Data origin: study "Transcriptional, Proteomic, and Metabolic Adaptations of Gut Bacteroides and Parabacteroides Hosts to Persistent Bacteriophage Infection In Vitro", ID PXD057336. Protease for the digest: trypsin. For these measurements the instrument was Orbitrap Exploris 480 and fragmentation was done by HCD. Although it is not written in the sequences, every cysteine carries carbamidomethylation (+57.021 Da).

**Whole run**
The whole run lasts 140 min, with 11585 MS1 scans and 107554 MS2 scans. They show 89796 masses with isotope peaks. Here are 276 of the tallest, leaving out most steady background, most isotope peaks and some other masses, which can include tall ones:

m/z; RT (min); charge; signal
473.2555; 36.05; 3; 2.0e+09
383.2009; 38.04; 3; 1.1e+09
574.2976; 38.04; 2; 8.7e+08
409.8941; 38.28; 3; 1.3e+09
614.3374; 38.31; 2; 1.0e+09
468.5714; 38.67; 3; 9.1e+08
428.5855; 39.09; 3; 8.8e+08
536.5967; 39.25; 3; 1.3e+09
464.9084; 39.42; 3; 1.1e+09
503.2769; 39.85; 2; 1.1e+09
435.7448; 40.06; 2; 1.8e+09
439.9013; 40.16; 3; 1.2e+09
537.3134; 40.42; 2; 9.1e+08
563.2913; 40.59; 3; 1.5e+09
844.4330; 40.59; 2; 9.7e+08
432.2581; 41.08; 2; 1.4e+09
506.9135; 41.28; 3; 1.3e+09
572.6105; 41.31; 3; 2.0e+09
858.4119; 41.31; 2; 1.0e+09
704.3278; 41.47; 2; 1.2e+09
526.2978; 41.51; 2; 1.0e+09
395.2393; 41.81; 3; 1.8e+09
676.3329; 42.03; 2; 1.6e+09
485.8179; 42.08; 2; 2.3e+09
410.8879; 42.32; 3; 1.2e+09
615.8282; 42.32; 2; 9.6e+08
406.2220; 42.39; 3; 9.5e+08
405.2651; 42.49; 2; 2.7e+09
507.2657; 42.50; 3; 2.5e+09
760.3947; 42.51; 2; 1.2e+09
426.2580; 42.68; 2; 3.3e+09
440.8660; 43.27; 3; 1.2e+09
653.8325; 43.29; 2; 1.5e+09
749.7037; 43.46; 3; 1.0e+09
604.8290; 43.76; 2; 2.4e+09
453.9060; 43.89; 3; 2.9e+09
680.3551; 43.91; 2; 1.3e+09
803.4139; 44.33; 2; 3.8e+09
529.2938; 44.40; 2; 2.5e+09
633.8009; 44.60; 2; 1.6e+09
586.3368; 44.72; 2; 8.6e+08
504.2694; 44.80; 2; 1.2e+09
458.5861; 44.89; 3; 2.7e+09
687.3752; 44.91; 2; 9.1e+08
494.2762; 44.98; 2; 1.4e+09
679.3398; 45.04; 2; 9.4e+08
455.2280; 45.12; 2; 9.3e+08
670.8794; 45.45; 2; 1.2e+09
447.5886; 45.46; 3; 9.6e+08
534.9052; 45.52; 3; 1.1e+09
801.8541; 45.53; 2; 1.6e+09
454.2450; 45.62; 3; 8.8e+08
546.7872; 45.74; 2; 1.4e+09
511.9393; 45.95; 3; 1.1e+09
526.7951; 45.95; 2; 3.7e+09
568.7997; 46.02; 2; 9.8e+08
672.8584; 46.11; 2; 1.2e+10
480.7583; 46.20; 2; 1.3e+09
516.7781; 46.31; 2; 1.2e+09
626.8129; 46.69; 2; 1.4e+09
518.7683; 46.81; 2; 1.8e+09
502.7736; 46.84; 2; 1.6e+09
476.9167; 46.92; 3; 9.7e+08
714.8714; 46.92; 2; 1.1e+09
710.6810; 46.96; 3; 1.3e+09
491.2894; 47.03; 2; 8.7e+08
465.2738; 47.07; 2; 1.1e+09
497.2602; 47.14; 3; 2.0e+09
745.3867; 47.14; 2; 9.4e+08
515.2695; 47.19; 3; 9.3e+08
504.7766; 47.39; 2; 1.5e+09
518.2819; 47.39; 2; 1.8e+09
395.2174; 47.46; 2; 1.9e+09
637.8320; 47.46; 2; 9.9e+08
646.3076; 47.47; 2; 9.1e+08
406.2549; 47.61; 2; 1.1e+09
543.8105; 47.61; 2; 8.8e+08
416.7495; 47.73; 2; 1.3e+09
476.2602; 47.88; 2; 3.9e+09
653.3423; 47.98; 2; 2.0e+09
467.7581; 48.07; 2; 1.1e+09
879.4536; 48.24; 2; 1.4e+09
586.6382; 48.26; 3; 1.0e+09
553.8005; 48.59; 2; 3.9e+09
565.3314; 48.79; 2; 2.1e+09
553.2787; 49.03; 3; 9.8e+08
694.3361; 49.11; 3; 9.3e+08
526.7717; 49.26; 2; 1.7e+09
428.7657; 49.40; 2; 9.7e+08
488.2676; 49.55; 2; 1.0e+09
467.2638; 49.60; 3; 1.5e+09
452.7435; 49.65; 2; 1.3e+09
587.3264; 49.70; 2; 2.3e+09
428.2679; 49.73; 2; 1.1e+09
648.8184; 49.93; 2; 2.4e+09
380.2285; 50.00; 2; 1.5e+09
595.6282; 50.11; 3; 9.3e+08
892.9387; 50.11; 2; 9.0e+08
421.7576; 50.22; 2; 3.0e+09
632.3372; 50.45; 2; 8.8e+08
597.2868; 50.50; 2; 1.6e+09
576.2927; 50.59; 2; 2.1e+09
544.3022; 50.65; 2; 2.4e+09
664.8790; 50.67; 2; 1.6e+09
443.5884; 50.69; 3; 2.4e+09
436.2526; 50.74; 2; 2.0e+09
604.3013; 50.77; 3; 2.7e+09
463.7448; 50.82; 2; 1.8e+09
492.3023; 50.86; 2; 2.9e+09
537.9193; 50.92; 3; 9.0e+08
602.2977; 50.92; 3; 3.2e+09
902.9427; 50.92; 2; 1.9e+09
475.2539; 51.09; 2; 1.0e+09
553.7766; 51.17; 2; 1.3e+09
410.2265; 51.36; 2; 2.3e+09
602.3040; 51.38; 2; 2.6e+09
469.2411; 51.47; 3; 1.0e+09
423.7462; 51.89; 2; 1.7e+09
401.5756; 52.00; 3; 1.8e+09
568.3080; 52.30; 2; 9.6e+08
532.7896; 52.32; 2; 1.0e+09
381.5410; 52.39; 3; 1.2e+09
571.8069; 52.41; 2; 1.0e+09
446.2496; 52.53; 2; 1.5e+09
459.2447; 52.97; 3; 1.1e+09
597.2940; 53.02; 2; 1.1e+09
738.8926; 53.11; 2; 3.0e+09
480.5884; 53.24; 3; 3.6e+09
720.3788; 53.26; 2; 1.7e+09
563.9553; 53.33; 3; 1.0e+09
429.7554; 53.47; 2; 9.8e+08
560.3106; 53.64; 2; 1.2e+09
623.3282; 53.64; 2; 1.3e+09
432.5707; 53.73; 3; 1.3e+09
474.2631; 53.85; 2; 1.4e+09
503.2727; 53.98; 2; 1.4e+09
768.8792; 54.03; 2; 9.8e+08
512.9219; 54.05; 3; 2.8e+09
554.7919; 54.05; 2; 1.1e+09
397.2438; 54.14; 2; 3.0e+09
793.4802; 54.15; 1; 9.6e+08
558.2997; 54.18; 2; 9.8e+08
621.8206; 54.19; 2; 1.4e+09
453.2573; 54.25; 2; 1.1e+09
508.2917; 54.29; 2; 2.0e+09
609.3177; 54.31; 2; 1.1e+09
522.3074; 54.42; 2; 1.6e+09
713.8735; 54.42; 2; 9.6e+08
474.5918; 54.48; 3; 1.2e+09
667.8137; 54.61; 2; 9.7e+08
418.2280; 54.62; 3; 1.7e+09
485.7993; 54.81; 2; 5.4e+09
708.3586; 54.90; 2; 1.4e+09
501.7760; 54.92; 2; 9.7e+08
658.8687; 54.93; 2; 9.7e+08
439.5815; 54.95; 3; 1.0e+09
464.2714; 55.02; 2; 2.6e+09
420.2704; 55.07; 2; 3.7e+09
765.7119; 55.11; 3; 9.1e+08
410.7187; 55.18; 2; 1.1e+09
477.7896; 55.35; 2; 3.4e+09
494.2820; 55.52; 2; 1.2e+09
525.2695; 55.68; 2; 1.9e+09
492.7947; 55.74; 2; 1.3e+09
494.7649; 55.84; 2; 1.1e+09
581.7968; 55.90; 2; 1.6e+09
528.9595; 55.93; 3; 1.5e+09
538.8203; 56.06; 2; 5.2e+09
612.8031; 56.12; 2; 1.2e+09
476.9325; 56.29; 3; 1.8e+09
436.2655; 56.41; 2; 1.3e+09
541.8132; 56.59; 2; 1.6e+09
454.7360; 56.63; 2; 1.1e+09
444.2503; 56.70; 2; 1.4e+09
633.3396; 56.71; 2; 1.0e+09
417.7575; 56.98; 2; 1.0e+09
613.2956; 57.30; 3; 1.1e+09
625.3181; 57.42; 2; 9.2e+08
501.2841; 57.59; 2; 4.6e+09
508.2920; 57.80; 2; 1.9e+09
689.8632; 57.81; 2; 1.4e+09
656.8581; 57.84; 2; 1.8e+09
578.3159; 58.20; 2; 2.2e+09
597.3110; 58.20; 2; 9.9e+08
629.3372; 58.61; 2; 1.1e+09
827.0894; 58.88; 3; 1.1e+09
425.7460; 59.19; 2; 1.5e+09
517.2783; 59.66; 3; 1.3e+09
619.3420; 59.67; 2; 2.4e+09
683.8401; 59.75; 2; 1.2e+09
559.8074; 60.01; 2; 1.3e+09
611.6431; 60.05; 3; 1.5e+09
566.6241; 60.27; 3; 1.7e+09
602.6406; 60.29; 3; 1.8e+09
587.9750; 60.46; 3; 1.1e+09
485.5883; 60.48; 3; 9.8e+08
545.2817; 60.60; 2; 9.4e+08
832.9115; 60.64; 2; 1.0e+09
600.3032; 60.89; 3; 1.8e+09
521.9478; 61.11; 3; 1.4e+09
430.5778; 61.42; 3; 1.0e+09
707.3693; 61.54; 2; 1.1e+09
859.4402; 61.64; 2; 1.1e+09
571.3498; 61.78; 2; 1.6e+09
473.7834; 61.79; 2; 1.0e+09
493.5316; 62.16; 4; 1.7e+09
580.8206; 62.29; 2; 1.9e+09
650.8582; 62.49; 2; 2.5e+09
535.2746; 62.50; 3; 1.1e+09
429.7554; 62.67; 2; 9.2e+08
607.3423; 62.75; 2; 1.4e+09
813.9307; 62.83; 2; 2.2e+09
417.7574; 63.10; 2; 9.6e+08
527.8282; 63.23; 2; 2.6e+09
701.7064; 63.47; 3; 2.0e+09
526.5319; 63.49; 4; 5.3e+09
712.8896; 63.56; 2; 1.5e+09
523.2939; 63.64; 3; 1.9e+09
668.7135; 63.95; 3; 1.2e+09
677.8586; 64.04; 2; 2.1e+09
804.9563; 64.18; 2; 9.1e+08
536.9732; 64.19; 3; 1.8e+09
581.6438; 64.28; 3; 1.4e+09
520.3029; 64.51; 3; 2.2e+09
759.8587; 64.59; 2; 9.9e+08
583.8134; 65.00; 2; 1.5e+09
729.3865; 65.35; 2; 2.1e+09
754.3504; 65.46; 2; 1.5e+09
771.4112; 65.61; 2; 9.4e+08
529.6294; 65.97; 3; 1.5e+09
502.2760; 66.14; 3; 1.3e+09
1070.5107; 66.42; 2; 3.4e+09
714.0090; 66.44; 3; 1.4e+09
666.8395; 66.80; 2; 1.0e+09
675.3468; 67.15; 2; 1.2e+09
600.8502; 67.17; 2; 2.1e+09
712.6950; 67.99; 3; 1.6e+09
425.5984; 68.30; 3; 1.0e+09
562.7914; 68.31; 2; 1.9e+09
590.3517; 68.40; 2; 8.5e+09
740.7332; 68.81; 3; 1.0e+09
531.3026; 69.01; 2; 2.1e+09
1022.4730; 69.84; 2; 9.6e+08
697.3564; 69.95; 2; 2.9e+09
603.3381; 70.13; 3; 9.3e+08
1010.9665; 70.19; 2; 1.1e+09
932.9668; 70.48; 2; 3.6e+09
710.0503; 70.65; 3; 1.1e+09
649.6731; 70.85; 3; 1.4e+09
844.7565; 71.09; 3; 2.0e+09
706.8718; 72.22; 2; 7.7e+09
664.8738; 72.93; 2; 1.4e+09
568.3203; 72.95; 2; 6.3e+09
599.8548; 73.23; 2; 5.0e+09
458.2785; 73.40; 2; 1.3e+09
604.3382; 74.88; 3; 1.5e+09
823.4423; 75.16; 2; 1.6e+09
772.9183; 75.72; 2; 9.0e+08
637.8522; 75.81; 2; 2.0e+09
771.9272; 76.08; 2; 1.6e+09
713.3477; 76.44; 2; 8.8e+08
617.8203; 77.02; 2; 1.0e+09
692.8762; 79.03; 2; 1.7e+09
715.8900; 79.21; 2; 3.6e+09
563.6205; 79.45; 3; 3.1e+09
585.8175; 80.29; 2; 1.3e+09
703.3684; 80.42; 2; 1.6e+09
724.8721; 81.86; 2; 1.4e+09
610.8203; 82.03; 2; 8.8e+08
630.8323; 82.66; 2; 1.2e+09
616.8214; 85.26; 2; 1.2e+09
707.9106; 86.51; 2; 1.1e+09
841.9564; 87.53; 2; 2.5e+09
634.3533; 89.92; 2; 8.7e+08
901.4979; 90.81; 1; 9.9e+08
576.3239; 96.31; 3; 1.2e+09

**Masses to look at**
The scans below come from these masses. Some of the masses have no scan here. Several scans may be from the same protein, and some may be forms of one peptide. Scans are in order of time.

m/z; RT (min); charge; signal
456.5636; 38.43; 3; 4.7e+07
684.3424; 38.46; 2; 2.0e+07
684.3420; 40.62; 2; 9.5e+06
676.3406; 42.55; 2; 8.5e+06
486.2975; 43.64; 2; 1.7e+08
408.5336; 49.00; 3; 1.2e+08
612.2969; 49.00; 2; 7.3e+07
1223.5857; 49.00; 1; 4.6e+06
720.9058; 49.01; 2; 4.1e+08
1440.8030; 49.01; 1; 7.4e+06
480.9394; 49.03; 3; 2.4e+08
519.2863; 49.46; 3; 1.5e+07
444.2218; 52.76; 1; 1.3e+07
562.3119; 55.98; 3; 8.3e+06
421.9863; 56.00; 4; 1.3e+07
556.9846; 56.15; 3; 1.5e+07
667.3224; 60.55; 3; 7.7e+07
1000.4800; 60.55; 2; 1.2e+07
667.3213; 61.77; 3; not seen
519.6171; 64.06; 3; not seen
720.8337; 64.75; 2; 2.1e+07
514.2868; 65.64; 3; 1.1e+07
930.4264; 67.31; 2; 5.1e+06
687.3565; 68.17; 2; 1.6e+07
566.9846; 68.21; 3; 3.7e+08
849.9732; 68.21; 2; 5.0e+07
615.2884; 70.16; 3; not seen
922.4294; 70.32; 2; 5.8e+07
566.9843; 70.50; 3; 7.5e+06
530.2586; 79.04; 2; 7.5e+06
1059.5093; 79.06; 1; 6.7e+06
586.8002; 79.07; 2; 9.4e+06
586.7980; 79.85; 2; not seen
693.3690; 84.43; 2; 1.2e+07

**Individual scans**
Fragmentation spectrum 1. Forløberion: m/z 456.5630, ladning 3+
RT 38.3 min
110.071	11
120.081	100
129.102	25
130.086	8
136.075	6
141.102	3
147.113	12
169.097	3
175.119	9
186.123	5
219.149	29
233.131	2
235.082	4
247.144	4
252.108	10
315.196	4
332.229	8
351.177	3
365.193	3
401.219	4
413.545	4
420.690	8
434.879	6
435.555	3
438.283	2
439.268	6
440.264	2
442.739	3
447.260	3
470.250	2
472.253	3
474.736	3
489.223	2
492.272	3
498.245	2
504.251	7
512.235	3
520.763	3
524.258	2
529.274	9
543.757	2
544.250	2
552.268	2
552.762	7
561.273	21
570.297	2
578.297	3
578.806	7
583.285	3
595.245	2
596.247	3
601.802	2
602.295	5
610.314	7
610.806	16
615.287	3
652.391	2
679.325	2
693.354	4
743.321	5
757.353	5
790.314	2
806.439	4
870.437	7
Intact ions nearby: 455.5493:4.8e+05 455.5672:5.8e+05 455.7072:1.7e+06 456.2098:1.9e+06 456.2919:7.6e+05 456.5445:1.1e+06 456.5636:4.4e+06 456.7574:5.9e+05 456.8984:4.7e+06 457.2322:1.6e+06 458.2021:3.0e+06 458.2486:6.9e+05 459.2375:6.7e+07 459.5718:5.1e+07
Possible peptides:
  FVNHLM(ox)YDGKK 99%
Source protein: Small ribosomal subunit protein uS7 (rpsG, Q8A473, Bacteroides thetaiotaomicron)
Peak identities:
147.113 y1
332.229 y3
610.314 y5
757.353 y6
870.437 y7
504.251 y8^2
561.273 y9^2
610.806 y10^2
247.144 b2
498.245 b4
129.102 y1-18
130.086 y1-17
693.354 y6-64
806.439 y7-64
472.253 y8-64^2
529.274 y9-64^2
552.268 y9-18^2
552.762 y9-17^2
578.806 y10-64^2
601.802 y10-18^2
219.149 a2
470.250 a4
186.123 internal GK
252.108 internal NH
351.177 internal VNH
365.193 internal NHL
110.071 imm(H)
120.081 imm(F)
136.075 imm(Y)

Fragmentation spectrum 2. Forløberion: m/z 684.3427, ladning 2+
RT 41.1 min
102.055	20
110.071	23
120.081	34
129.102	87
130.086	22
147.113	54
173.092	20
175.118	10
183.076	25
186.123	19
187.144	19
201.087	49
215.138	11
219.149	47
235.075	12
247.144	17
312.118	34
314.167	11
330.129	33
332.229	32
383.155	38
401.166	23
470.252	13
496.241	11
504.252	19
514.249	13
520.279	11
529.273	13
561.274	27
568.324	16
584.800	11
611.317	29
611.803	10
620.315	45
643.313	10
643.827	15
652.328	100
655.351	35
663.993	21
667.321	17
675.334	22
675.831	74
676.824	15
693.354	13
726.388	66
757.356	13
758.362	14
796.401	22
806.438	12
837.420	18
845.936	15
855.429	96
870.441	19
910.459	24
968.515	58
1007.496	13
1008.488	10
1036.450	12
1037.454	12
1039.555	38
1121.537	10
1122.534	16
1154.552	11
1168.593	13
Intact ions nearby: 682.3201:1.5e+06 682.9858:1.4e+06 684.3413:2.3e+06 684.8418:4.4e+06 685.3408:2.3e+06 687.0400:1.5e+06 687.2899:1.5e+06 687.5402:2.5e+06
Same neutral mass as scan 1, in a different charge state, but 3 min later. Recurring here: scan 1's b2, y1, y3, y6, y7, y8^2 and y9^2.
Possible peptides:
  FVNHLM(ox)YDGKK 99%
Source protein: Small ribosomal subunit protein uS7 (rpsG, Q8A473, Bacteroides thetaiotaomicron)
Peak identities:
147.113 y1
332.229 y3
757.356 y6
870.441 y7
1007.496 y8
504.252 y8^2
1121.537 y9
561.274 y9^2
247.144 b2
758.362 b6
1036.450 b8
129.102 y1-18
130.086 y1-17
693.354 y6-64
806.438 y7-64
529.273 y9-64^2
219.149 a2
675.334 precursor-18^2
675.831 precursor-17^2
110.071 imm(H)
120.081 imm(F)
1037.454 b8 M+1

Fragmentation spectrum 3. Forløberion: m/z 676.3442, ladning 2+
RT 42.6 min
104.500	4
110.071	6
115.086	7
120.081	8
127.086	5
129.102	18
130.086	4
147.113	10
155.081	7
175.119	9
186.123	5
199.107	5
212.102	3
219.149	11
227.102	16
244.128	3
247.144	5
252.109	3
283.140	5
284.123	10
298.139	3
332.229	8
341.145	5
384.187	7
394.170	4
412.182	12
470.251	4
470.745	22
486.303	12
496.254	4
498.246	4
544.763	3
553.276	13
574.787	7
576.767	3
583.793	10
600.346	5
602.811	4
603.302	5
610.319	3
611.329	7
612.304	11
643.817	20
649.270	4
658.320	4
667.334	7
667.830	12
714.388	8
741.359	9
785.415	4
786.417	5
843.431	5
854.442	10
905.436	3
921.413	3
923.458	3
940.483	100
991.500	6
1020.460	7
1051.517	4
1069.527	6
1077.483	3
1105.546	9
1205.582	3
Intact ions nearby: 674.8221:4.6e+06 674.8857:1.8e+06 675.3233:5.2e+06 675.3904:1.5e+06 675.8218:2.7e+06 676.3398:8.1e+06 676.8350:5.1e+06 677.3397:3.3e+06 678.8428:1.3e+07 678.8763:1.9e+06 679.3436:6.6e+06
Compared with scan 1, the neutral mass is about 15.99 Da lighter. The peaks in common include scan 1's b2, b4, y1, y3 and y5. Shifted by that mass, divided by the ion's charge: scan 1's y6 to 741.359, y7 to 854.442, y8^2 to 496.254, y9^2 to 553.276, y10^2 to 602.811.
Possible peptides:
  FVNHLMYDGKK 99%
Source protein: Small ribosomal subunit protein uS7 (rpsG, Q8A473, Bacteroides thetaiotaomicron)
Peak identities:
147.113 y1
332.229 y3
610.319 y5
741.359 y6
854.442 y7
991.500 y8
496.254 y8^2
1105.546 y9
553.276 y9^2
602.811 y10^2
247.144 b2
498.246 b4
611.329 b5
905.436 b7
1020.460 b8
1077.483 b9
1205.582 b10
129.102 y1-18
130.086 y1-17
544.763 y9-17^2
219.149 a2
470.251 a4
667.334 precursor-18^2
667.830 precursor-17^2
110.071 imm(H)
120.081 imm(F)
Probably co-isolated: AGGPEPENNPTLR (2+, m/z 676.33): y1 175.119, b4 283.140, b5 412.182, y4 486.303, y5 600.346, y6 714.388, y7 843.431, y8 940.483, y9 1069.527

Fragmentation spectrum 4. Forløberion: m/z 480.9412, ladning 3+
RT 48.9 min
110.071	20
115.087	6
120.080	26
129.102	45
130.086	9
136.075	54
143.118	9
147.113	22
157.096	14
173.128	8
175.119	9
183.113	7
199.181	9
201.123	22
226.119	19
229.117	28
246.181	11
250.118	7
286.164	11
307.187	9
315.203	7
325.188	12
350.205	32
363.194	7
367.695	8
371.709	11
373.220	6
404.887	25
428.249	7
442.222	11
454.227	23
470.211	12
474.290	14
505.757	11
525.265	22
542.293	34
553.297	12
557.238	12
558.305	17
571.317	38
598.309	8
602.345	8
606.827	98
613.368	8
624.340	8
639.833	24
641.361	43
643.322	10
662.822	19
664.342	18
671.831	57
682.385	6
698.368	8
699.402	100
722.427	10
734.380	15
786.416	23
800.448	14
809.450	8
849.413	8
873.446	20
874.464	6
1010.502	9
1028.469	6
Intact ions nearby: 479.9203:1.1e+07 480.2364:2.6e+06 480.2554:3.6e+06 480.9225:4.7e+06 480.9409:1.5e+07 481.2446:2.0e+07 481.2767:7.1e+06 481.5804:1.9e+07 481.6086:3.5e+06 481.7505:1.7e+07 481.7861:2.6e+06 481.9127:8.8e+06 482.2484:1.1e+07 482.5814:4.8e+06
Possible peptides:
  KALDNVTPQVEVK 99%
Source protein: Small ribosomal subunit protein uS7 (rpsG, Q8A473, Bacteroides thetaiotaomicron)
Peak identities:
147.113 y1
246.181 y2
474.290 y4
602.345 y5
699.402 y6
350.205 y6^2
800.448 y7
428.249 b4
542.293 b5
641.361 b6
371.709 b7^2
129.102 y1-18
130.086 y1-17
183.113 b2-17
525.265 b5-17
624.340 b6-17
363.194 b7-17^2
613.368 a6
325.188 internal PQV
454.227 internal PQVE
553.297 internal PQVEV
Probably co-isolated: LDYPTPTR (2+, m/z 481.75): y1 175.119, b2 229.117, y3 373.220, y5 571.317, y6 734.380, y7 849.413

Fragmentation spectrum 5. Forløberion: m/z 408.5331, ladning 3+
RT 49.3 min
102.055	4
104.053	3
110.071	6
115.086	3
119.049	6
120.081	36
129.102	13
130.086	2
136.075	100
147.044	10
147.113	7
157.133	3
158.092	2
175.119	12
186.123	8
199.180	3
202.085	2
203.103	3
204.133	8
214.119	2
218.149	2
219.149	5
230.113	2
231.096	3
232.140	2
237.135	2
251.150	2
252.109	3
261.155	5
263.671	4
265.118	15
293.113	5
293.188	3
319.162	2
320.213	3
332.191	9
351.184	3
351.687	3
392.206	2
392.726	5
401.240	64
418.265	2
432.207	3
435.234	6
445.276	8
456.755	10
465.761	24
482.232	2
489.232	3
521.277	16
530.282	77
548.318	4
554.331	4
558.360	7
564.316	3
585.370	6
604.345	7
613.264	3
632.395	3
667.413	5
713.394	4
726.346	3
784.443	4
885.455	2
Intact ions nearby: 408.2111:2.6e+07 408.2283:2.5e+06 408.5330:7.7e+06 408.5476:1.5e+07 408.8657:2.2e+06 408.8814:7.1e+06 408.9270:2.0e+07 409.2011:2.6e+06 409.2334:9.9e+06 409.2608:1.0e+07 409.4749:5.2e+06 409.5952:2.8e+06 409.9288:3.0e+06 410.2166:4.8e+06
Relative to scan 3, this peptide measures about 128.10 Da lighter. Recurring here: that scan's y1. Moved by the same mass, divided by the ion's charge: scan 3's y3 to 204.133 (y2 here), y5 to 482.232 (y4 here), y6 to 613.264 (y5 here), y7 to 726.346 (y6 here), y8^2 to 432.207 (y7^2 here).
Possible peptides:
  FVNHLMYDGK 99%
Source protein: Small ribosomal subunit protein uS7 (rpsG, Q8A473, Bacteroides thetaiotaomicron)
Peak identities:
147.113 y1
204.133 y2
319.162 y3
482.232 y4
613.264 y5
726.346 y6
432.207 y7^2
489.232 y8^2
129.102 y1-18
130.086 y1-17
186.123 y2-18
219.149 a2
104.053 imm(M)
110.071 imm(H)
120.081 imm(F)
136.075 imm(Y)
Probably co-isolated: TQKPVLLIANK (3+, m/z 408.93): b2 230.113, y2 261.155, y3 332.191, y4 445.276, b5 554.331, y5 558.360, b6 667.413

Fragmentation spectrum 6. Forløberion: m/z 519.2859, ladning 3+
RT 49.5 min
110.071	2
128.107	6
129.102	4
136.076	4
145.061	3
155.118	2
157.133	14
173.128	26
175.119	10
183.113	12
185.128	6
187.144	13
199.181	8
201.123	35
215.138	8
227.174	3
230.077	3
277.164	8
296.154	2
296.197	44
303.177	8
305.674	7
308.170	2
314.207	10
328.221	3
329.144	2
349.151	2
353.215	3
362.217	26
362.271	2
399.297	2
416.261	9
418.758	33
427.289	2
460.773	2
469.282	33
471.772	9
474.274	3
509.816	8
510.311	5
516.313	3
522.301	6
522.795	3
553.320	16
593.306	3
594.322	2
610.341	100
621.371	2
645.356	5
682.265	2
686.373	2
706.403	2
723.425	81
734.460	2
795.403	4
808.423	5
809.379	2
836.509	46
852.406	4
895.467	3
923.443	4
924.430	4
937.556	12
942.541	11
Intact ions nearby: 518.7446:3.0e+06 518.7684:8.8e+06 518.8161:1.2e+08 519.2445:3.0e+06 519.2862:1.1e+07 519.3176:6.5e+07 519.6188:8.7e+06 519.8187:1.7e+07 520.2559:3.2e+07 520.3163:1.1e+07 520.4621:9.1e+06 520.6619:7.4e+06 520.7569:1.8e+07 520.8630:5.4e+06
Possible peptides:
  ALDNVTPQVEVKSR 90%
Source protein: Small ribosomal subunit protein uS7 (rpsG, Q8A473, Bacteroides thetaiotaomicron)
Peak identities:
175.119 y1
942.541 y8
471.772 y8^2
522.301 y9^2
686.373 y12^2
185.128 b2
157.133 a2
Probably co-isolated: VTILGHLQR (2+, m/z 518.81): b2 201.123, y2 303.177, b3 314.207, y3 416.261, b4 427.289, y4 553.320, y5 610.341, b6 621.371, y6 723.425, b7 734.460, y7 836.509, y8 937.556

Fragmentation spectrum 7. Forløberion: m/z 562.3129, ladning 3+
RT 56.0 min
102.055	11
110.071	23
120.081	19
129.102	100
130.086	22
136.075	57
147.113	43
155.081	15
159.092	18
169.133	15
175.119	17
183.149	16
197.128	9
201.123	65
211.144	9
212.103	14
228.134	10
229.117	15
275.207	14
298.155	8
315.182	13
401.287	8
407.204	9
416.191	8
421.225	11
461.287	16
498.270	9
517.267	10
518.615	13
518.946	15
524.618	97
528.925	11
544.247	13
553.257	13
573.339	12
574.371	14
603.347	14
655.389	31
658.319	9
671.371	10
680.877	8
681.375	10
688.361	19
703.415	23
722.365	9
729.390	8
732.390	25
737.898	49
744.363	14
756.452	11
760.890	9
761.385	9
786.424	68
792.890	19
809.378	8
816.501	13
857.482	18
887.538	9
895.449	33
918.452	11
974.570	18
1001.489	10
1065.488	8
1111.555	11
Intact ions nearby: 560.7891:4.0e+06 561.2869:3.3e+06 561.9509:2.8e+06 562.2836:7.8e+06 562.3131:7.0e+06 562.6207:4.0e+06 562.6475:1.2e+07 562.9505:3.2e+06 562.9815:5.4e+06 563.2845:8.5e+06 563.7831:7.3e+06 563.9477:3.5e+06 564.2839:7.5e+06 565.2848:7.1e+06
Possible peptides:
  LPNEEKSALEIWKK 99%
Source protein: Small ribosomal subunit protein uS7 (rpsG, Q8A473, Bacteroides thetaiotaomicron)
Peak identities:
147.113 y1
275.207 y2
461.287 y3
574.371 y4
703.415 y5
816.501 y6
887.538 y7
974.570 y8
680.877 y11^2
737.898 y12^2
786.424 y13^2
524.618 y13^3
211.144 b2
1111.555 b10
129.102 y1-18
130.086 y1-17
729.390 y12-17^2
183.149 a2
102.055 imm(E)
159.092 imm(W)
681.375 y11^2 M+1
Probably co-isolated: VPTAHIM(ox)TEDGDLIR (3+, m/z 561.95): y1 175.119, b2 197.128, y3 401.287, y5 573.339, y6 688.361, y8 918.452, y9 1065.488

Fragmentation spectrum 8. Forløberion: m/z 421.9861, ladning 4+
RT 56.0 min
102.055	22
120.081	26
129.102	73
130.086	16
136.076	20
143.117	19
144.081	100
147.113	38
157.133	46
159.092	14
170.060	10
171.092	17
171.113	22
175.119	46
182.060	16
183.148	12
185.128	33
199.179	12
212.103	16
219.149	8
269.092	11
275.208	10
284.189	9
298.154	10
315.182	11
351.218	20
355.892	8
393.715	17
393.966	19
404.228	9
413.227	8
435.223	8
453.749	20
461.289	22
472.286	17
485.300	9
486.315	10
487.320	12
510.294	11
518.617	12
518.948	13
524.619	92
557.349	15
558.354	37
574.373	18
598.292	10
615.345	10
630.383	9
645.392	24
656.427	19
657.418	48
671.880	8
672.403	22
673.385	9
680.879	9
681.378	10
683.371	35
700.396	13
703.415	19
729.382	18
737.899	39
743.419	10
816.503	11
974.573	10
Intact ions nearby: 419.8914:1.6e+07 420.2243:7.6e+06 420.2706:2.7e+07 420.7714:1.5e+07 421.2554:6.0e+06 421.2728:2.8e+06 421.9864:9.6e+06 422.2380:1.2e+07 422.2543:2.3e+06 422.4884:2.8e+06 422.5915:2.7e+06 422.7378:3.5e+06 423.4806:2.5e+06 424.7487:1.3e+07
The same neutral mass as scan 7, at another charge and at about the same time. The peaks in common include that scan's y3, y4, y5, y6, y8, y11^2, y12^2 and y13^3.
Possible peptides:
  LPNEEKSALEIWKK 99%
Source protein: Small ribosomal subunit protein uS7 (rpsG, Q8A473, Bacteroides thetaiotaomicron)
Peak identities:
147.113 y1
275.208 y2
461.289 y3
574.373 y4
703.415 y5
816.503 y6
974.573 y8
680.879 y11^2
737.899 y12^2
524.619 y13^3
393.715 y13^4
435.223 b8^2
129.102 y1-18
130.086 y1-17
557.349 y4-17
671.880 y11-18^2
729.382 y12-17^2
183.148 a2
102.055 imm(E)
159.092 imm(W)
393.966 y13^4 M+1
681.378 y11^2 M+1

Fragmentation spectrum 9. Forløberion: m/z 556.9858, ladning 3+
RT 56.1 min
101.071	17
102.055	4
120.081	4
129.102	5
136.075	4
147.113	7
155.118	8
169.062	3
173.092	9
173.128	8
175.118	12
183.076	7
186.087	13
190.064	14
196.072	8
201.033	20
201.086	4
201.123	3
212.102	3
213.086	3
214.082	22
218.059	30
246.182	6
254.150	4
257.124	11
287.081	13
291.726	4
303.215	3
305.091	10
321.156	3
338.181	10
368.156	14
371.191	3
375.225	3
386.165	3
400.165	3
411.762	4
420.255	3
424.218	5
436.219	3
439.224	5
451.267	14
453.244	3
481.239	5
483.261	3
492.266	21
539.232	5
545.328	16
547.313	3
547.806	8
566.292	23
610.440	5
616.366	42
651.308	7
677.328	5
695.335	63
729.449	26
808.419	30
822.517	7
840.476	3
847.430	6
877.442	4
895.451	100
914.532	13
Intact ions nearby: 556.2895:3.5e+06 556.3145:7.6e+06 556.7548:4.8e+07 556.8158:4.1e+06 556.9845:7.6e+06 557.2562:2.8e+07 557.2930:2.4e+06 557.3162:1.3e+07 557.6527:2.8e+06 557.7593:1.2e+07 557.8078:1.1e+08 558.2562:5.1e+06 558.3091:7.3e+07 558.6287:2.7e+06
Possible peptides:
  KRVILPDPVFNDQK 90%
Source protein: Small ribosomal subunit protein uS7 (rpsG, Q8A473, Bacteroides thetaiotaomicron)
Peak identities:
147.113 y1
651.308 y5
847.430 y7
424.218 y7^2
610.440 b5
822.517 b7
411.762 b7^2
129.102 y1-18
101.071 imm(Q)
120.081 imm(F)
Probably co-isolated: GCSIEDIYR (2+, m/z 556.75): y1 175.118, b2 218.059, b3 305.091, y2 338.181, y3 451.267, y4 566.292, y5 695.335, y6 808.419, y7 895.451

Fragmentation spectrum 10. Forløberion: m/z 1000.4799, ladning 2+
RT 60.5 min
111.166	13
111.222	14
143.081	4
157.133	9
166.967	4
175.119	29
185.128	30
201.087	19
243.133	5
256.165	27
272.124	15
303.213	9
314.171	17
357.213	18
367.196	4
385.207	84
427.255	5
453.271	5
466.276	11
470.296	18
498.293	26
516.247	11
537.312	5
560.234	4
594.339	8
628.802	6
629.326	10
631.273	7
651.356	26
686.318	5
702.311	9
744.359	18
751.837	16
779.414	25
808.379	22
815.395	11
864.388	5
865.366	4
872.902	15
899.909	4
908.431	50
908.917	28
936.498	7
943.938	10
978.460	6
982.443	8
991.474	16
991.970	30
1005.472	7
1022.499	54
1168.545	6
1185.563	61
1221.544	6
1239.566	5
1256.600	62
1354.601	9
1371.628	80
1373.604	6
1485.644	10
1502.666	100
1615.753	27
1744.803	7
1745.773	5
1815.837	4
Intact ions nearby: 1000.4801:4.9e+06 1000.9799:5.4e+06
Possible peptides:
  LAAEIMDAYNEQGGAYKR 99%
Source protein: a variant or close relative of Small ribosomal subunit protein uS7 (rpsG, Q8A473, Bacteroides thetaiotaomicron)
Peak identities:
175.119 y1
303.213 y2
466.276 y3
537.312 y4
594.339 y5
651.356 y6
779.414 y7
1022.499 y9
1185.563 y10
1256.600 y11
628.802 y11^2
1371.628 y12
686.318 y12^2
1502.666 y13
751.837 y13^2
1615.753 y14
808.379 y14^2
1744.803 y15
872.902 y15^2
1815.837 y16
943.938 y17^2
185.128 b2
256.165 b3
385.207 b4
498.293 b5
629.326 b6
744.359 b7
815.395 b8
978.460 b9
1221.544 b11
1005.472 y9-17
1168.545 y10-17
1239.566 y11-17
1354.601 y12-17
1485.644 y13-17
864.388 y15-17^2
899.909 y16-17^2
367.196 b4-18
157.133 a2
357.213 a4
470.296 a5
991.474 precursor-18^2
991.970 precursor-17^2
143.081 internal AA
201.087 internal AE
243.133 internal EI
272.124 internal AAE
314.171 internal AEI

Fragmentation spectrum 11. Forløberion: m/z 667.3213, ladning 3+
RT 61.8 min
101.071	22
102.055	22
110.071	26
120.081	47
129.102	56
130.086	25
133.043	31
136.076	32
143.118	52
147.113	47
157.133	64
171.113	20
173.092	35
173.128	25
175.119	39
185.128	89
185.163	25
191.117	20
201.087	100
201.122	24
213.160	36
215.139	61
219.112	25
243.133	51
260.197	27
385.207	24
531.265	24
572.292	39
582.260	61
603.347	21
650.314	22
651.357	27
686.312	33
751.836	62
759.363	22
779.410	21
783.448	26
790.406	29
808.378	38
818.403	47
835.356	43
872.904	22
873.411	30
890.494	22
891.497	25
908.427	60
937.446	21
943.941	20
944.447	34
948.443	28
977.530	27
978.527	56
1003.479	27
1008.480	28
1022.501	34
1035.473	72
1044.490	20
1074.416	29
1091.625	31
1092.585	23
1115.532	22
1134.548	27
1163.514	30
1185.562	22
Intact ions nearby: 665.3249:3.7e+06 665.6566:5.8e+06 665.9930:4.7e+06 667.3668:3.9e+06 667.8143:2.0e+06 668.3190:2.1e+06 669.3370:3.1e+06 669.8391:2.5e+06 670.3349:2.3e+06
Same neutral mass as scan 10, in a different charge state. Shared peaks include scan 10's y7, y9, y10, y12^2, y13^2, y14^2, y15^2 and y17^2.
Possible peptides:
  LAAEIMDAYNEQGGAYKR 99%
Source protein: a variant or close relative of Small ribosomal subunit protein uS7 (rpsG, Q8A473, Bacteroides thetaiotaomicron)
Peak identities:
175.119 y1
651.357 y6
779.410 y7
1022.501 y9
1185.562 y10
686.312 y12^2
751.836 y13^2
808.378 y14^2
872.904 y15^2
908.427 y16^2
943.941 y17^2
185.128 b2
385.207 b4
157.133 a2
101.071 imm(Q)
102.055 imm(E)
136.076 imm(Y)
873.411 y15^2 M+1
944.447 y17^2 M+1
Probably co-isolated: AEVSLDDSNWAK (2+, m/z 667.81): y1 147.113, b2 201.087, y7 835.356, y8 948.443, y9 1035.473, y10 1134.548

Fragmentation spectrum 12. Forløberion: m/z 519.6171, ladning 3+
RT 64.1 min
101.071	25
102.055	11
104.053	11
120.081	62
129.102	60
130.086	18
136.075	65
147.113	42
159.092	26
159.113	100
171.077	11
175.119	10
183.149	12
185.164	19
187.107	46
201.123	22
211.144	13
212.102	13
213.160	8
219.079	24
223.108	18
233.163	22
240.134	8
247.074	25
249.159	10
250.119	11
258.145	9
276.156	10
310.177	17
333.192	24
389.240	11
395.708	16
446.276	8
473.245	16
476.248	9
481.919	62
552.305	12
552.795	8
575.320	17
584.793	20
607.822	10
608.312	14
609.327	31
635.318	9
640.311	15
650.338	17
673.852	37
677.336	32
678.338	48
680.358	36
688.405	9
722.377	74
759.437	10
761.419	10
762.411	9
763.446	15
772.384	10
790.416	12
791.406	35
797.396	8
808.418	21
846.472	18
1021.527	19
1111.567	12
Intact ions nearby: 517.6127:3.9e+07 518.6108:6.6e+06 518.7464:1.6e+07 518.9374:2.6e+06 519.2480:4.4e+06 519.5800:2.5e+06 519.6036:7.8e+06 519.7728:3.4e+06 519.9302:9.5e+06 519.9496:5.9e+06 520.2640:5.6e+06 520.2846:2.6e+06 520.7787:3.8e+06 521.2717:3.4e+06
Relative to scan 8, this peptide measures about 128.09 Da lighter. Recurring here: scan 8's y1. Shifted by that mass, divided by the ion's charge: that scan's y4 to 446.276 (y3 here), y5 to 575.320 (y4 here), y6 to 688.405 (y5 here), y8 to 846.472 (y7 here), y12^2 to 673.852 (y11^2 here).
Possible peptides:
  LPNEEKSALEIWK 99%
Source protein: Small ribosomal subunit protein uS7 (rpsG, Q8A473, Bacteroides thetaiotaomicron)
Peak identities:
147.113 y1
333.192 y2
446.276 y3
575.320 y4
688.405 y5
759.437 y6
846.472 y7
552.305 y9^2
673.852 y11^2
722.377 y12^2
481.919 y12^3
211.144 b2
1111.567 b10
129.102 y1-18
130.086 y1-17
607.822 y10-18^2
608.312 y10-17^2
183.149 a2
102.055 imm(E)
159.092 imm(W)
Probably co-isolated: SVVSYGGVQAGYLEK (3+, m/z 519.60): b2 187.107, y2 276.156, y3 389.240, y5 609.327, y6 680.358, y7 808.418, y10 1021.527

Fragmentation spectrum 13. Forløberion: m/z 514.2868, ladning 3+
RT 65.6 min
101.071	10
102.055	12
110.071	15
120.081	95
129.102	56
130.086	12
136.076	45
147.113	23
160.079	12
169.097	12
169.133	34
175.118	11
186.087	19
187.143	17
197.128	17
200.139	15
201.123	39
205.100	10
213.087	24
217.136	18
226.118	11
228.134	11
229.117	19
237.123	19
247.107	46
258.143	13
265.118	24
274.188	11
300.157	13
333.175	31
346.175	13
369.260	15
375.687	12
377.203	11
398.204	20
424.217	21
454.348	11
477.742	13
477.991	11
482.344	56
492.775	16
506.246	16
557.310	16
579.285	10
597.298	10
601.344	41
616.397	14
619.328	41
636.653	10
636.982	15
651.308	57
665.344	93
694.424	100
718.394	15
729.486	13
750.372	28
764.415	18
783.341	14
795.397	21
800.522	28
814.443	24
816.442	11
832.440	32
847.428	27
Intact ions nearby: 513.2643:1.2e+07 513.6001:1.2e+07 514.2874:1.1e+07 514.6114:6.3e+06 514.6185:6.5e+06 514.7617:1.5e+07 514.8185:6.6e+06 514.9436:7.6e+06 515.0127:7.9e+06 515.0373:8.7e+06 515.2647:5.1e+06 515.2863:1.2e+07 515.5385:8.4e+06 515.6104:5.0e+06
Against scan 9, this peptide measures about 128.10 Da lighter. Shared peaks include scan 9's y1, y5, y7 and y7^2. Moved by the same mass: scan 9's b5 to 482.344 (b4 here), b7 to 694.424 (b6 here).
Possible peptides:
  RVILPDPVFNDQK 99%
Source protein: Small ribosomal subunit protein uS7 (rpsG, Q8A473, Bacteroides thetaiotaomicron)
Peak identities:
147.113 y1
651.308 y5
750.372 y6
375.687 y6^2
847.428 y7
424.217 y7^2
369.260 b3
482.344 b4
694.424 b6
129.102 y1-18
130.086 y1-17
258.143 y2-17
120.081 b2-17^2
454.348 a4
101.071 imm(Q)
Probably co-isolated: ANATAPAINVLETEK (3+, m/z 514.61): b2 186.087, y3 377.203, y4 506.246, b7 597.298, y5 619.328, y6 718.394, y7 832.440

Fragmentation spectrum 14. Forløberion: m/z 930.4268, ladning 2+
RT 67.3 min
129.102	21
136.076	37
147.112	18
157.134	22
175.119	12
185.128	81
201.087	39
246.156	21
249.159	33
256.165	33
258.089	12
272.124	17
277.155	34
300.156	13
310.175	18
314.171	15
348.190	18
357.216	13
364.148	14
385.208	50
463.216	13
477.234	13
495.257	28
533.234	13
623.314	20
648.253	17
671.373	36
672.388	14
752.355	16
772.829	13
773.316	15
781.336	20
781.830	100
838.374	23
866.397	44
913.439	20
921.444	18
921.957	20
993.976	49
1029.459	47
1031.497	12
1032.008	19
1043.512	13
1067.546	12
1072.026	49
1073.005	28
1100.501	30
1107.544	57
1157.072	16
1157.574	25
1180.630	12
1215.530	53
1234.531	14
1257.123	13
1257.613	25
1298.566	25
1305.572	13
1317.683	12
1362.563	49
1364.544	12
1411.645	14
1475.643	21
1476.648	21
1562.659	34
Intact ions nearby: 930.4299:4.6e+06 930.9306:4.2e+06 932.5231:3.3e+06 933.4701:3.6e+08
Against scan 11, this peptide measures about 140.10 Da lighter. The peaks in common include that scan's b2 and b4. Moved by the same mass, divided by the ion's charge: that scan's y16^2 to 838.374 (y15^2 here).
Possible peptides:
  LAAEIM(ox)DAYNEQGGAYK 99%
Source protein: a variant or close relative of Small ribosomal subunit protein uS7 (rpsG, Q8A473, Bacteroides thetaiotaomicron)
Peak identities:
147.112 y1
310.175 y2
495.257 y5
623.314 y6
752.355 y7
866.397 y8
1029.459 y9
1100.501 y10
1215.530 y11
1362.563 y12
1475.643 y13
838.374 y15^2
185.128 b2
256.165 b3
385.208 b4
129.102 y1-18
1298.566 y12-64
1411.645 y13-64
157.134 a2
272.124 internal AAE
314.171 internal AEI
136.076 imm(Y)
1476.648 y13 M+1

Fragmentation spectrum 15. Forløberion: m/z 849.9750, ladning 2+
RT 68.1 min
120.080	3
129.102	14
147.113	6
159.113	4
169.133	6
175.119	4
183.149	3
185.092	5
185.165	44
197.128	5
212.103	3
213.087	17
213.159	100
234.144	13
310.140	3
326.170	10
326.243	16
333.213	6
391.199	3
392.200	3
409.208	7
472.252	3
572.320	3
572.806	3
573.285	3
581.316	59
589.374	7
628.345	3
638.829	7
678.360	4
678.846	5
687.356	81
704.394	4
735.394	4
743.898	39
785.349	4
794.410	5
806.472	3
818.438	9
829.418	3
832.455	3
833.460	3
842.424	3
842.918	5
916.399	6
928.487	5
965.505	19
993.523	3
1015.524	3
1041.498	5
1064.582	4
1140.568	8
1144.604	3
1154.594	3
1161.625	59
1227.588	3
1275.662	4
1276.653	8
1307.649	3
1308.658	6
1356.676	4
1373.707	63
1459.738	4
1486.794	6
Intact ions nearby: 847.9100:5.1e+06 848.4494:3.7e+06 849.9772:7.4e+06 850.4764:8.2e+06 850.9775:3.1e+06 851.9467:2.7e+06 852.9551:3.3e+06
Possible peptides:
  VILPDPVFNDQKVSK 99%
Source protein: Small ribosomal subunit protein uS7 (rpsG, Q8A473, Bacteroides thetaiotaomicron)
Peak identities:
147.113 y1
234.144 y2
333.213 y3
704.394 y6
818.438 y7
965.505 y8
1064.582 y9
1161.625 y10
581.316 y10^2
1276.653 y11
638.829 y11^2
1373.707 y12
687.356 y12^2
1486.794 y13
743.898 y13^2
213.159 b2
326.243 b3
129.102 y1-18
1144.604 y10-17
572.806 y10-17^2
1356.676 y12-17
678.846 y12-17^2
185.165 a2
169.133 internal PV-28
185.092 internal PD-28
197.128 internal PV
213.087 internal PD
310.140 internal PDP
326.170 internal LPD
409.208 internal PDPV
120.080 imm(F)

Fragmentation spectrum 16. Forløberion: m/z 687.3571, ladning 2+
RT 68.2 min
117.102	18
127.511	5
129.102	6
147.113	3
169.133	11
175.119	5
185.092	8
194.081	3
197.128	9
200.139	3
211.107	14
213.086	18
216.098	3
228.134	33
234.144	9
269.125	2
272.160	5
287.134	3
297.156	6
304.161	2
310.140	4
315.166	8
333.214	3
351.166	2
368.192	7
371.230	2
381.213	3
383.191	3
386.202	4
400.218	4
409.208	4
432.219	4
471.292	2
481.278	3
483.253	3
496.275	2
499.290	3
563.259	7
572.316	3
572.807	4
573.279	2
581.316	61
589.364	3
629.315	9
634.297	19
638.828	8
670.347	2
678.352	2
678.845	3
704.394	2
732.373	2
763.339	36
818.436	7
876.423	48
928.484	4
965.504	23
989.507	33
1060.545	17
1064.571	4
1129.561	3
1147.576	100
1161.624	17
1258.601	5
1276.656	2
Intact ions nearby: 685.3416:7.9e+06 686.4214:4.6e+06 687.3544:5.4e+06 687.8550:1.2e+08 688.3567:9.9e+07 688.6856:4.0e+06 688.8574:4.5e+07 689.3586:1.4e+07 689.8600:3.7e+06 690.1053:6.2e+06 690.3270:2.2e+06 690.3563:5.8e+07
Relative to scan 15, this peptide measures about 325.24 Da lighter. Recurring here: that scan's y6, y7, y8, y9, y10, y10^2, y11 and y11^2.
Possible peptides:
  PDPVFNDQKVSK 99%
Source protein: Small ribosomal subunit protein uS7 (rpsG, Q8A473, Bacteroides thetaiotaomicron)
Peak identities:
147.113 y1
234.144 y2
333.214 y3
589.364 y5
704.394 y6
818.436 y7
965.504 y8
483.253 y8^2
1064.571 y9
1161.624 y10
581.316 y10^2
1276.656 y11
638.828 y11^2
213.086 b2
310.140 b3
409.208 b4
129.102 y1-18
572.316 y10-18^2
572.807 y10-17^2
185.092 a2
381.213 a4
678.352 precursor-18^2
678.845 precursor-17^2

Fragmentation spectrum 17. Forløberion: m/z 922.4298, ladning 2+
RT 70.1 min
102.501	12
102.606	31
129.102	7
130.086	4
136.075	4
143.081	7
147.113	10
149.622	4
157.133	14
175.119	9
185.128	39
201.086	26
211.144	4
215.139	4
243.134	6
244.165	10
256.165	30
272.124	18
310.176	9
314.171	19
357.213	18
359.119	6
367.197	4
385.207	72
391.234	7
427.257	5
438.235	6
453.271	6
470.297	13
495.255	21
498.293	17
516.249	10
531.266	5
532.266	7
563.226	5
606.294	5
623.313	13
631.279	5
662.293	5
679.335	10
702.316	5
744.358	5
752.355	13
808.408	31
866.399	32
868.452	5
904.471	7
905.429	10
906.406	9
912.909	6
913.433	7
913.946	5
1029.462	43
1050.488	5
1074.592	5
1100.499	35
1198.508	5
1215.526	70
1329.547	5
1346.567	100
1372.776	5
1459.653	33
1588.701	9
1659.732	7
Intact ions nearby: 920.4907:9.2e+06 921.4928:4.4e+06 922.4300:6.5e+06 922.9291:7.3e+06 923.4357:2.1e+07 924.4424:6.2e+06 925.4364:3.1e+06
Relative to scan 14, this peptide measures about 15.99 Da lighter. Shared peaks include that scan's y2, y5, y6, y7, y8, y9, y10 and y11. Shifted by that mass: scan 14's y12 to 1346.567, y13 to 1459.653.
Possible peptides:
  LAAEIMDAYNEQGGAYK 99%
Source protein: a variant or close relative of Small ribosomal subunit protein uS7 (rpsG, Q8A473, Bacteroides thetaiotaomicron)
Peak identities:
147.113 y1
310.176 y2
438.235 y4
495.255 y5
623.313 y6
752.355 y7
866.399 y8
1029.462 y9
1100.499 y10
1215.526 y11
1346.567 y12
1459.653 y13
1588.701 y14
1659.732 y15
185.128 b2
256.165 b3
385.207 b4
498.293 b5
744.358 b7
129.102 y1-18
130.086 y1-17
1198.508 y11-17
1329.547 y12-17
367.197 b4-18
157.133 a2
357.213 a4
470.297 a5
143.081 internal AA
201.086 internal AE
215.139 internal EI-28
243.134 internal EI
272.124 internal AAE
314.171 internal AEI
136.075 imm(Y)

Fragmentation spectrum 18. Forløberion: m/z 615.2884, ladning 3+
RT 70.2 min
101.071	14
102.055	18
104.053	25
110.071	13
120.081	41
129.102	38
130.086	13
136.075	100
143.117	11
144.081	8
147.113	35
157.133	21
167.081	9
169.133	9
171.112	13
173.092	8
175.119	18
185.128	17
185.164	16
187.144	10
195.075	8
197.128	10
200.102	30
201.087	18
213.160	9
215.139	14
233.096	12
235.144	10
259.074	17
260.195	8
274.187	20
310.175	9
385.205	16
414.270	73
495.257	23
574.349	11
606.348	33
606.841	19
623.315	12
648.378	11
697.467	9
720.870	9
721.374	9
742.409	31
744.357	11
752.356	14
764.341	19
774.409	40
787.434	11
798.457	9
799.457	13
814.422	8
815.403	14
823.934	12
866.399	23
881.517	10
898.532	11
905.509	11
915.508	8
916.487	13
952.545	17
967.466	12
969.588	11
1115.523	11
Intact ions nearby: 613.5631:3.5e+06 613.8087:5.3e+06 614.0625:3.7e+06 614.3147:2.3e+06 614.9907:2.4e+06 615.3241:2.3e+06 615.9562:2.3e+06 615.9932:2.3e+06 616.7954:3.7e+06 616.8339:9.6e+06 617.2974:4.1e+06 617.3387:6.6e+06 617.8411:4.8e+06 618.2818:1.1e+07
The same neutral mass as scan 17, in a different charge state and at about the same time. The peaks in common include scan 17's b4, b7, y1, y2, y5, y6, y7 and y8.
Possible peptides:
  LAAEIMDAYNEQGGAYK 98%
Source protein: a variant or close relative of Small ribosomal subunit protein uS7 (rpsG, Q8A473, Bacteroides thetaiotaomicron)
Peak identities:
147.113 y1
310.175 y2
495.257 y5
623.315 y6
752.356 y7
866.399 y8
185.128 b2
385.205 b4
744.357 b7
815.403 b8
129.102 y1-18
130.086 y1-17
157.133 a2
101.071 imm(Q)
102.055 imm(E)
104.053 imm(M)
136.075 imm(Y)

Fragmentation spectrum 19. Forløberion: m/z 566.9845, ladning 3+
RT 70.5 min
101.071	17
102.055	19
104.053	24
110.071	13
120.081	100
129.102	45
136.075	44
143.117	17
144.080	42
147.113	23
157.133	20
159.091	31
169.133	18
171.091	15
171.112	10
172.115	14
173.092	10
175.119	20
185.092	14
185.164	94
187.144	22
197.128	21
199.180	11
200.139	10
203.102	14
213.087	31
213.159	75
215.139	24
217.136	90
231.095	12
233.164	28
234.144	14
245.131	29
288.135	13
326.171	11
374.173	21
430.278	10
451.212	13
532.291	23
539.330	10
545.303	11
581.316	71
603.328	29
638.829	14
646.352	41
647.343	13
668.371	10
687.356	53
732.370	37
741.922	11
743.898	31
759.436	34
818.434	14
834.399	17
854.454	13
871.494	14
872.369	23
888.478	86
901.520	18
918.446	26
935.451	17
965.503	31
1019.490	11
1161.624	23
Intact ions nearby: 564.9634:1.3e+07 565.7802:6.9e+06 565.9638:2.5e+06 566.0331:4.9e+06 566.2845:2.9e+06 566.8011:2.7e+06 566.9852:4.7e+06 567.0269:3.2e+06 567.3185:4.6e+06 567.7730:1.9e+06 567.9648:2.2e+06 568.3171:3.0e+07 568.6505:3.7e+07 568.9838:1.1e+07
Same neutral mass as scan 15, at another charge, but 2 min later. The peaks in common include scan 15's y2, y7, y8, y10, y10^2, y11^2, y12^2 and y13^2.
Possible peptides:
  VILPDPVFNDQKVSK 99%
Source protein: Small ribosomal subunit protein uS7 (rpsG, Q8A473, Bacteroides thetaiotaomicron)
Peak identities:
147.113 y1
234.144 y2
818.434 y7
965.503 y8
1161.624 y10
581.316 y10^2
638.829 y11^2
687.356 y12^2
743.898 y13^2
213.159 b2
129.102 y1-18
185.164 a2
326.171 internal LPD
101.071 imm(Q)
120.081 imm(F)

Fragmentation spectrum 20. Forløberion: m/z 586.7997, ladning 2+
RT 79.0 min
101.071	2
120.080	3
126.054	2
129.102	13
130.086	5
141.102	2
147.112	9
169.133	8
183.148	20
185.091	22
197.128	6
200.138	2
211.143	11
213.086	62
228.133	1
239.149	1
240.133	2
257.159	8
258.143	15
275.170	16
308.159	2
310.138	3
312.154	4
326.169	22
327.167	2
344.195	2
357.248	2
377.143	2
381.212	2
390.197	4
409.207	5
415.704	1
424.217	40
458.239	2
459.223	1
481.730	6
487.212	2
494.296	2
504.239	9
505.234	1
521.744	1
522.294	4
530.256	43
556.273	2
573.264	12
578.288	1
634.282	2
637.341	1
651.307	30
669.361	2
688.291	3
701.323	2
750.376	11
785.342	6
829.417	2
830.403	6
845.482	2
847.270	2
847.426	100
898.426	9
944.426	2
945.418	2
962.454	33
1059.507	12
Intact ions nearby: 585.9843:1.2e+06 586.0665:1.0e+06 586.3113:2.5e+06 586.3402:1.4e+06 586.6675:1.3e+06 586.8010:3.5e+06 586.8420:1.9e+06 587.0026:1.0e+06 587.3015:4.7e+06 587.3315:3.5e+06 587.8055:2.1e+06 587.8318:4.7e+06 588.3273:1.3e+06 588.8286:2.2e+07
Against scan 13, this peptide measures about 368.25 Da lighter. The peaks in common include that scan's y1, y5, y6, y7 and y7^2. Shifted by that mass: that scan's b6 to 326.169 (b3 here).
Possible peptides:
  LPDPVFNDQK 99%
Source protein: Small ribosomal subunit protein uS7 (rpsG, Q8A473, Bacteroides thetaiotaomicron)
Peak identities:
147.112 y1
275.170 y2
390.197 y3
504.239 y4
651.307 y5
750.376 y6
847.426 y7
424.217 y7^2
962.454 y8
481.730 y8^2
1059.507 y9
530.256 y9^2
211.143 b2
326.169 b3
522.294 b5
669.361 b6
898.426 b8
129.102 y1-18
130.086 y1-17
257.159 y2-18
258.143 y2-17
487.212 y4-17
634.282 y5-17
829.417 y7-18
830.403 y7-17
415.704 y7-17^2
945.418 y8-17
521.744 y9-17^2
308.159 b3-18
183.148 a2
494.296 a5
578.288 precursor-17^2
169.133 internal PV-28
185.091 internal PD-28
197.128 internal PV
213.086 internal PD
310.138 internal PDP
312.154 internal DPV
344.195 internal PVF
377.143 internal FND
409.207 internal PDPV
458.239 internal PVFN
459.223 internal DPVF
556.273 internal PDPVF
573.264 internal PVFND
701.323 internal PVFNDQ
101.071 imm(Q)
120.080 imm(F)

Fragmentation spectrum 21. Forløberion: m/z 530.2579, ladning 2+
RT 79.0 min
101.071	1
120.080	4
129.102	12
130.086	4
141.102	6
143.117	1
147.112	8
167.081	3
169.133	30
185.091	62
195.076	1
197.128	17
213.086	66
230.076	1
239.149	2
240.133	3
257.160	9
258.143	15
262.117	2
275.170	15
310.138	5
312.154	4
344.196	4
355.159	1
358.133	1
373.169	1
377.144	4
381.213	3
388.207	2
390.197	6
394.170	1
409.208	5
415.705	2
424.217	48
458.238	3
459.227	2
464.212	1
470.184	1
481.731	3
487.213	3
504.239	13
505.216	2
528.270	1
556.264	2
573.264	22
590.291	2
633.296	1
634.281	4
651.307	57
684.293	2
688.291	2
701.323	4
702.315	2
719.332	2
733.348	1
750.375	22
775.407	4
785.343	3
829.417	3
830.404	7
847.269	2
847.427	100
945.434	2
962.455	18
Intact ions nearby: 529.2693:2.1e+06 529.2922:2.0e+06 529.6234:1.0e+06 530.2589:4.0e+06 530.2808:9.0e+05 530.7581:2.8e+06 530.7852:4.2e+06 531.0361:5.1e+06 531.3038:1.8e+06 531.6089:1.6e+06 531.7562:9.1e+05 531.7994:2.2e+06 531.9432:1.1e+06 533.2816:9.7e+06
Against scan 20, this peptide measures about 113.08 Da lighter. The two peak together, so the shorter may have broken off the longer in the ion source. Recurring here: scan 20's y3, y4, y5, y6, y7, y7^2, y8 and y8^2. Moved by the same mass: scan 20's b3 to 213.086 (b2 here), b5 to 409.208 (b4 here), b8 to 785.343 (b7 here).
Possible peptides:
  PDPVFNDQK 99%
Source protein: Small ribosomal subunit protein uS7 (rpsG, Q8A473, Bacteroides thetaiotaomicron)
Peak identities:
147.112 y1
275.170 y2
390.197 y3
504.239 y4
651.307 y5
750.375 y6
847.427 y7
424.217 y7^2
962.455 y8
481.731 y8^2
213.086 b2
310.138 b3
409.208 b4
785.343 b7
129.102 y1-18
130.086 y1-17
257.160 y2-18
258.143 y2-17
373.169 y3-17
487.213 y4-17
633.296 y5-18
634.281 y5-17
733.348 y6-17
829.417 y7-18
830.404 y7-17
415.705 y7-17^2
945.434 y8-17
195.076 b2-18
185.091 a2
381.213 a4
169.133 internal PV-28
197.128 internal PV
230.076 internal ND
262.117 internal FN
312.154 internal DPV
344.196 internal PVF
358.133 internal NDQ
377.144 internal FND
458.238 internal PVFN
573.264 internal PVFND
701.323 internal PVFNDQ
101.071 imm(Q)
120.080 imm(F)

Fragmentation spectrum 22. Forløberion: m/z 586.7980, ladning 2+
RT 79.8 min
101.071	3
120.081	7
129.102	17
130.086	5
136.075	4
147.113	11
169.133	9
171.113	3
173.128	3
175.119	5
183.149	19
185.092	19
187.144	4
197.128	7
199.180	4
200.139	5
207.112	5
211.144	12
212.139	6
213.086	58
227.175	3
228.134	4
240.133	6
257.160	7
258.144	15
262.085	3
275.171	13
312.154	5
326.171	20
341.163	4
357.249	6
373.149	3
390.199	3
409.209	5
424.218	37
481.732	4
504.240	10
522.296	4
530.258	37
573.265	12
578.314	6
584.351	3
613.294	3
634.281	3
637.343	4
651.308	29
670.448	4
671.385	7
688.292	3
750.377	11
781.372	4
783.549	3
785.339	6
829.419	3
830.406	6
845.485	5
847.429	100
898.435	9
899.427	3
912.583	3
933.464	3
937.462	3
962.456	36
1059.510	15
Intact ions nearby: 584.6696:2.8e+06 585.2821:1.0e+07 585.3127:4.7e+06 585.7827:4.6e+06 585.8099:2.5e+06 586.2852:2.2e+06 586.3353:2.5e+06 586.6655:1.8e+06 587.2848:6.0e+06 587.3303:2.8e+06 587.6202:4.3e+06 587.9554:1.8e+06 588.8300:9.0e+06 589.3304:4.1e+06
Same precursor as scan 20. Shared peaks include that scan's y5, y6, y7, y7^2, y8, y8^2, y9 and y9^2.
Possible peptides:
  LPDPVFNDQK 99%
Source protein: Small ribosomal subunit protein uS7 (rpsG, Q8A473, Bacteroides thetaiotaomicron)
Peak identities:
147.113 y1
275.171 y2
390.199 y3
504.240 y4
651.308 y5
750.377 y6
847.429 y7
424.218 y7^2
962.456 y8
481.732 y8^2
1059.510 y9
530.258 y9^2
211.144 b2
326.171 b3
522.296 b5
898.435 b8
129.102 y1-18
130.086 y1-17
257.160 y2-18
258.144 y2-17
634.281 y5-17
829.419 y7-18
830.406 y7-17
183.149 a2
169.133 internal PV-28
185.092 internal PD-28
197.128 internal PV
213.086 internal PD
312.154 internal DPV
409.209 internal PDPV
573.265 internal PVFND
101.071 imm(Q)
120.081 imm(F)

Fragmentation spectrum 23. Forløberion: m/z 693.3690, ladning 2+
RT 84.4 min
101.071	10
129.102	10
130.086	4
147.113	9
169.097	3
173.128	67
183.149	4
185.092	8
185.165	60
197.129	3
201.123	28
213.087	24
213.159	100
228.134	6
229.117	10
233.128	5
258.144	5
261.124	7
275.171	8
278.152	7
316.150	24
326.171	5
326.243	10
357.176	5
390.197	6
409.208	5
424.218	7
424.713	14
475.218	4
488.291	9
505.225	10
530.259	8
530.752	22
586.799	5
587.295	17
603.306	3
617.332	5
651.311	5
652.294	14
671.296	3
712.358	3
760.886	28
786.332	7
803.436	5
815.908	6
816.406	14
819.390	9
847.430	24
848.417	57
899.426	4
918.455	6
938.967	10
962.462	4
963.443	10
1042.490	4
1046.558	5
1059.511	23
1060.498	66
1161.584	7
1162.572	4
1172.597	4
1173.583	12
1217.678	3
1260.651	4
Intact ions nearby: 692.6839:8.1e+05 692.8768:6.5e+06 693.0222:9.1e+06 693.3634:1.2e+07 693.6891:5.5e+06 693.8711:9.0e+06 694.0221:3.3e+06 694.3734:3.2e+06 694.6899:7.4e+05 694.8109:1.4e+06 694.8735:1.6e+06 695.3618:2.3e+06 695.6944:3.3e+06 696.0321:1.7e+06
Against scan 20, this peptide measures about 213.14 Da heavier. The peaks in common include that scan's y1, y2 and y3.
Possible peptides:
  VILPDPVFN(deam)DQK 99%
Source protein: Small ribosomal subunit protein uS7 (rpsG, Q8A473, Bacteroides thetaiotaomicron)
Peak identities:
147.113 y1
275.171 y2
390.197 y3
505.225 y4
652.294 y5
848.417 y7
424.713 y7^2
963.443 y8
1060.498 y9
530.752 y9^2
1173.583 y10
587.295 y10^2
213.159 b2
326.243 b3
129.102 y1-18
130.086 y1-17
258.144 y2-17
1042.490 y9-18
185.165 a2
185.092 internal PD-28
197.129 internal PV
213.087 internal PD
326.171 internal LPD
409.208 internal PDPV
101.071 imm(Q)

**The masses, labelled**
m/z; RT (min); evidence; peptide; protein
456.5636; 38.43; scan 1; FVNHLM(ox)YDGKK; rpsG
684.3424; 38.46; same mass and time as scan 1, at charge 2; FVNHLM(ox)YDGKK; rpsG
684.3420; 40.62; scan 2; FVNHLM(ox)YDGKK; rpsG
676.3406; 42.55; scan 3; FVNHLMYDGKK; rpsG
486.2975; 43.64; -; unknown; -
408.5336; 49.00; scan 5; FVNHLMYDGK; rpsG
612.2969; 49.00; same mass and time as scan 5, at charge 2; FVNHLMYDGK; rpsG
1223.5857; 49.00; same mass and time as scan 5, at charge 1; FVNHLMYDGK; rpsG
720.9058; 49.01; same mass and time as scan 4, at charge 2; KALDNVTPQVEVK; rpsG
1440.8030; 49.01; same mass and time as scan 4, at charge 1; KALDNVTPQVEVK; rpsG
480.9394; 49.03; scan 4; KALDNVTPQVEVK; rpsG
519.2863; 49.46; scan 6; ALDNVTPQVEVKSR; rpsG
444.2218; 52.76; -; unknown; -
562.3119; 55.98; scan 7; LPNEEKSALEIWKK; rpsG
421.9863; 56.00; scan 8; LPNEEKSALEIWKK; rpsG
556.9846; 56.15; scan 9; KRVILPDPVFNDQK; rpsG
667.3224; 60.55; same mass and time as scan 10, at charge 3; LAAEIMDAYNEQGGAYKR; a variant or close relative of rpsG
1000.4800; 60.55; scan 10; LAAEIMDAYNEQGGAYKR; a variant or close relative of rpsG
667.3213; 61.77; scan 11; LAAEIMDAYNEQGGAYKR; a variant or close relative of rpsG
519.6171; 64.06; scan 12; LPNEEKSALEIWK; rpsG
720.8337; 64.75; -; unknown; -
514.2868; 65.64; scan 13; RVILPDPVFNDQK; rpsG
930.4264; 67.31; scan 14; LAAEIM(ox)DAYNEQGGAYK; a variant or close relative of rpsG
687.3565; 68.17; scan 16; PDPVFNDQKVSK; rpsG
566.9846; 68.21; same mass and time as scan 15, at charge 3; VILPDPVFNDQKVSK; rpsG
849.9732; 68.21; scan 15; VILPDPVFNDQKVSK; rpsG
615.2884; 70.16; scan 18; LAAEIMDAYNEQGGAYK; a variant or close relative of rpsG
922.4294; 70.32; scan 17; LAAEIMDAYNEQGGAYK; a variant or close relative of rpsG
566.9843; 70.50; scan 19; VILPDPVFNDQKVSK; rpsG
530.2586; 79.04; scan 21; PDPVFNDQK; rpsG
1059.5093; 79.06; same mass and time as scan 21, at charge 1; PDPVFNDQK; rpsG
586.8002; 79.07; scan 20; LPDPVFNDQK; rpsG
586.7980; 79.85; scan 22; LPDPVFNDQK; rpsG
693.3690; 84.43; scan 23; VILPDPVFN(deam)DQK; rpsG

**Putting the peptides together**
- Scans 1, 2, 3, 4, 5, 6, 7, 8, 9, 10, 11, 12, 13, 14, 15, 16, 17, 18, 19, 20, 21, 22 and 23: 15 peptides of Small ribosomal subunit protein uS7 (rpsG, Q8A473, Bacteroides thetaiotaomicron) or of its close relatives.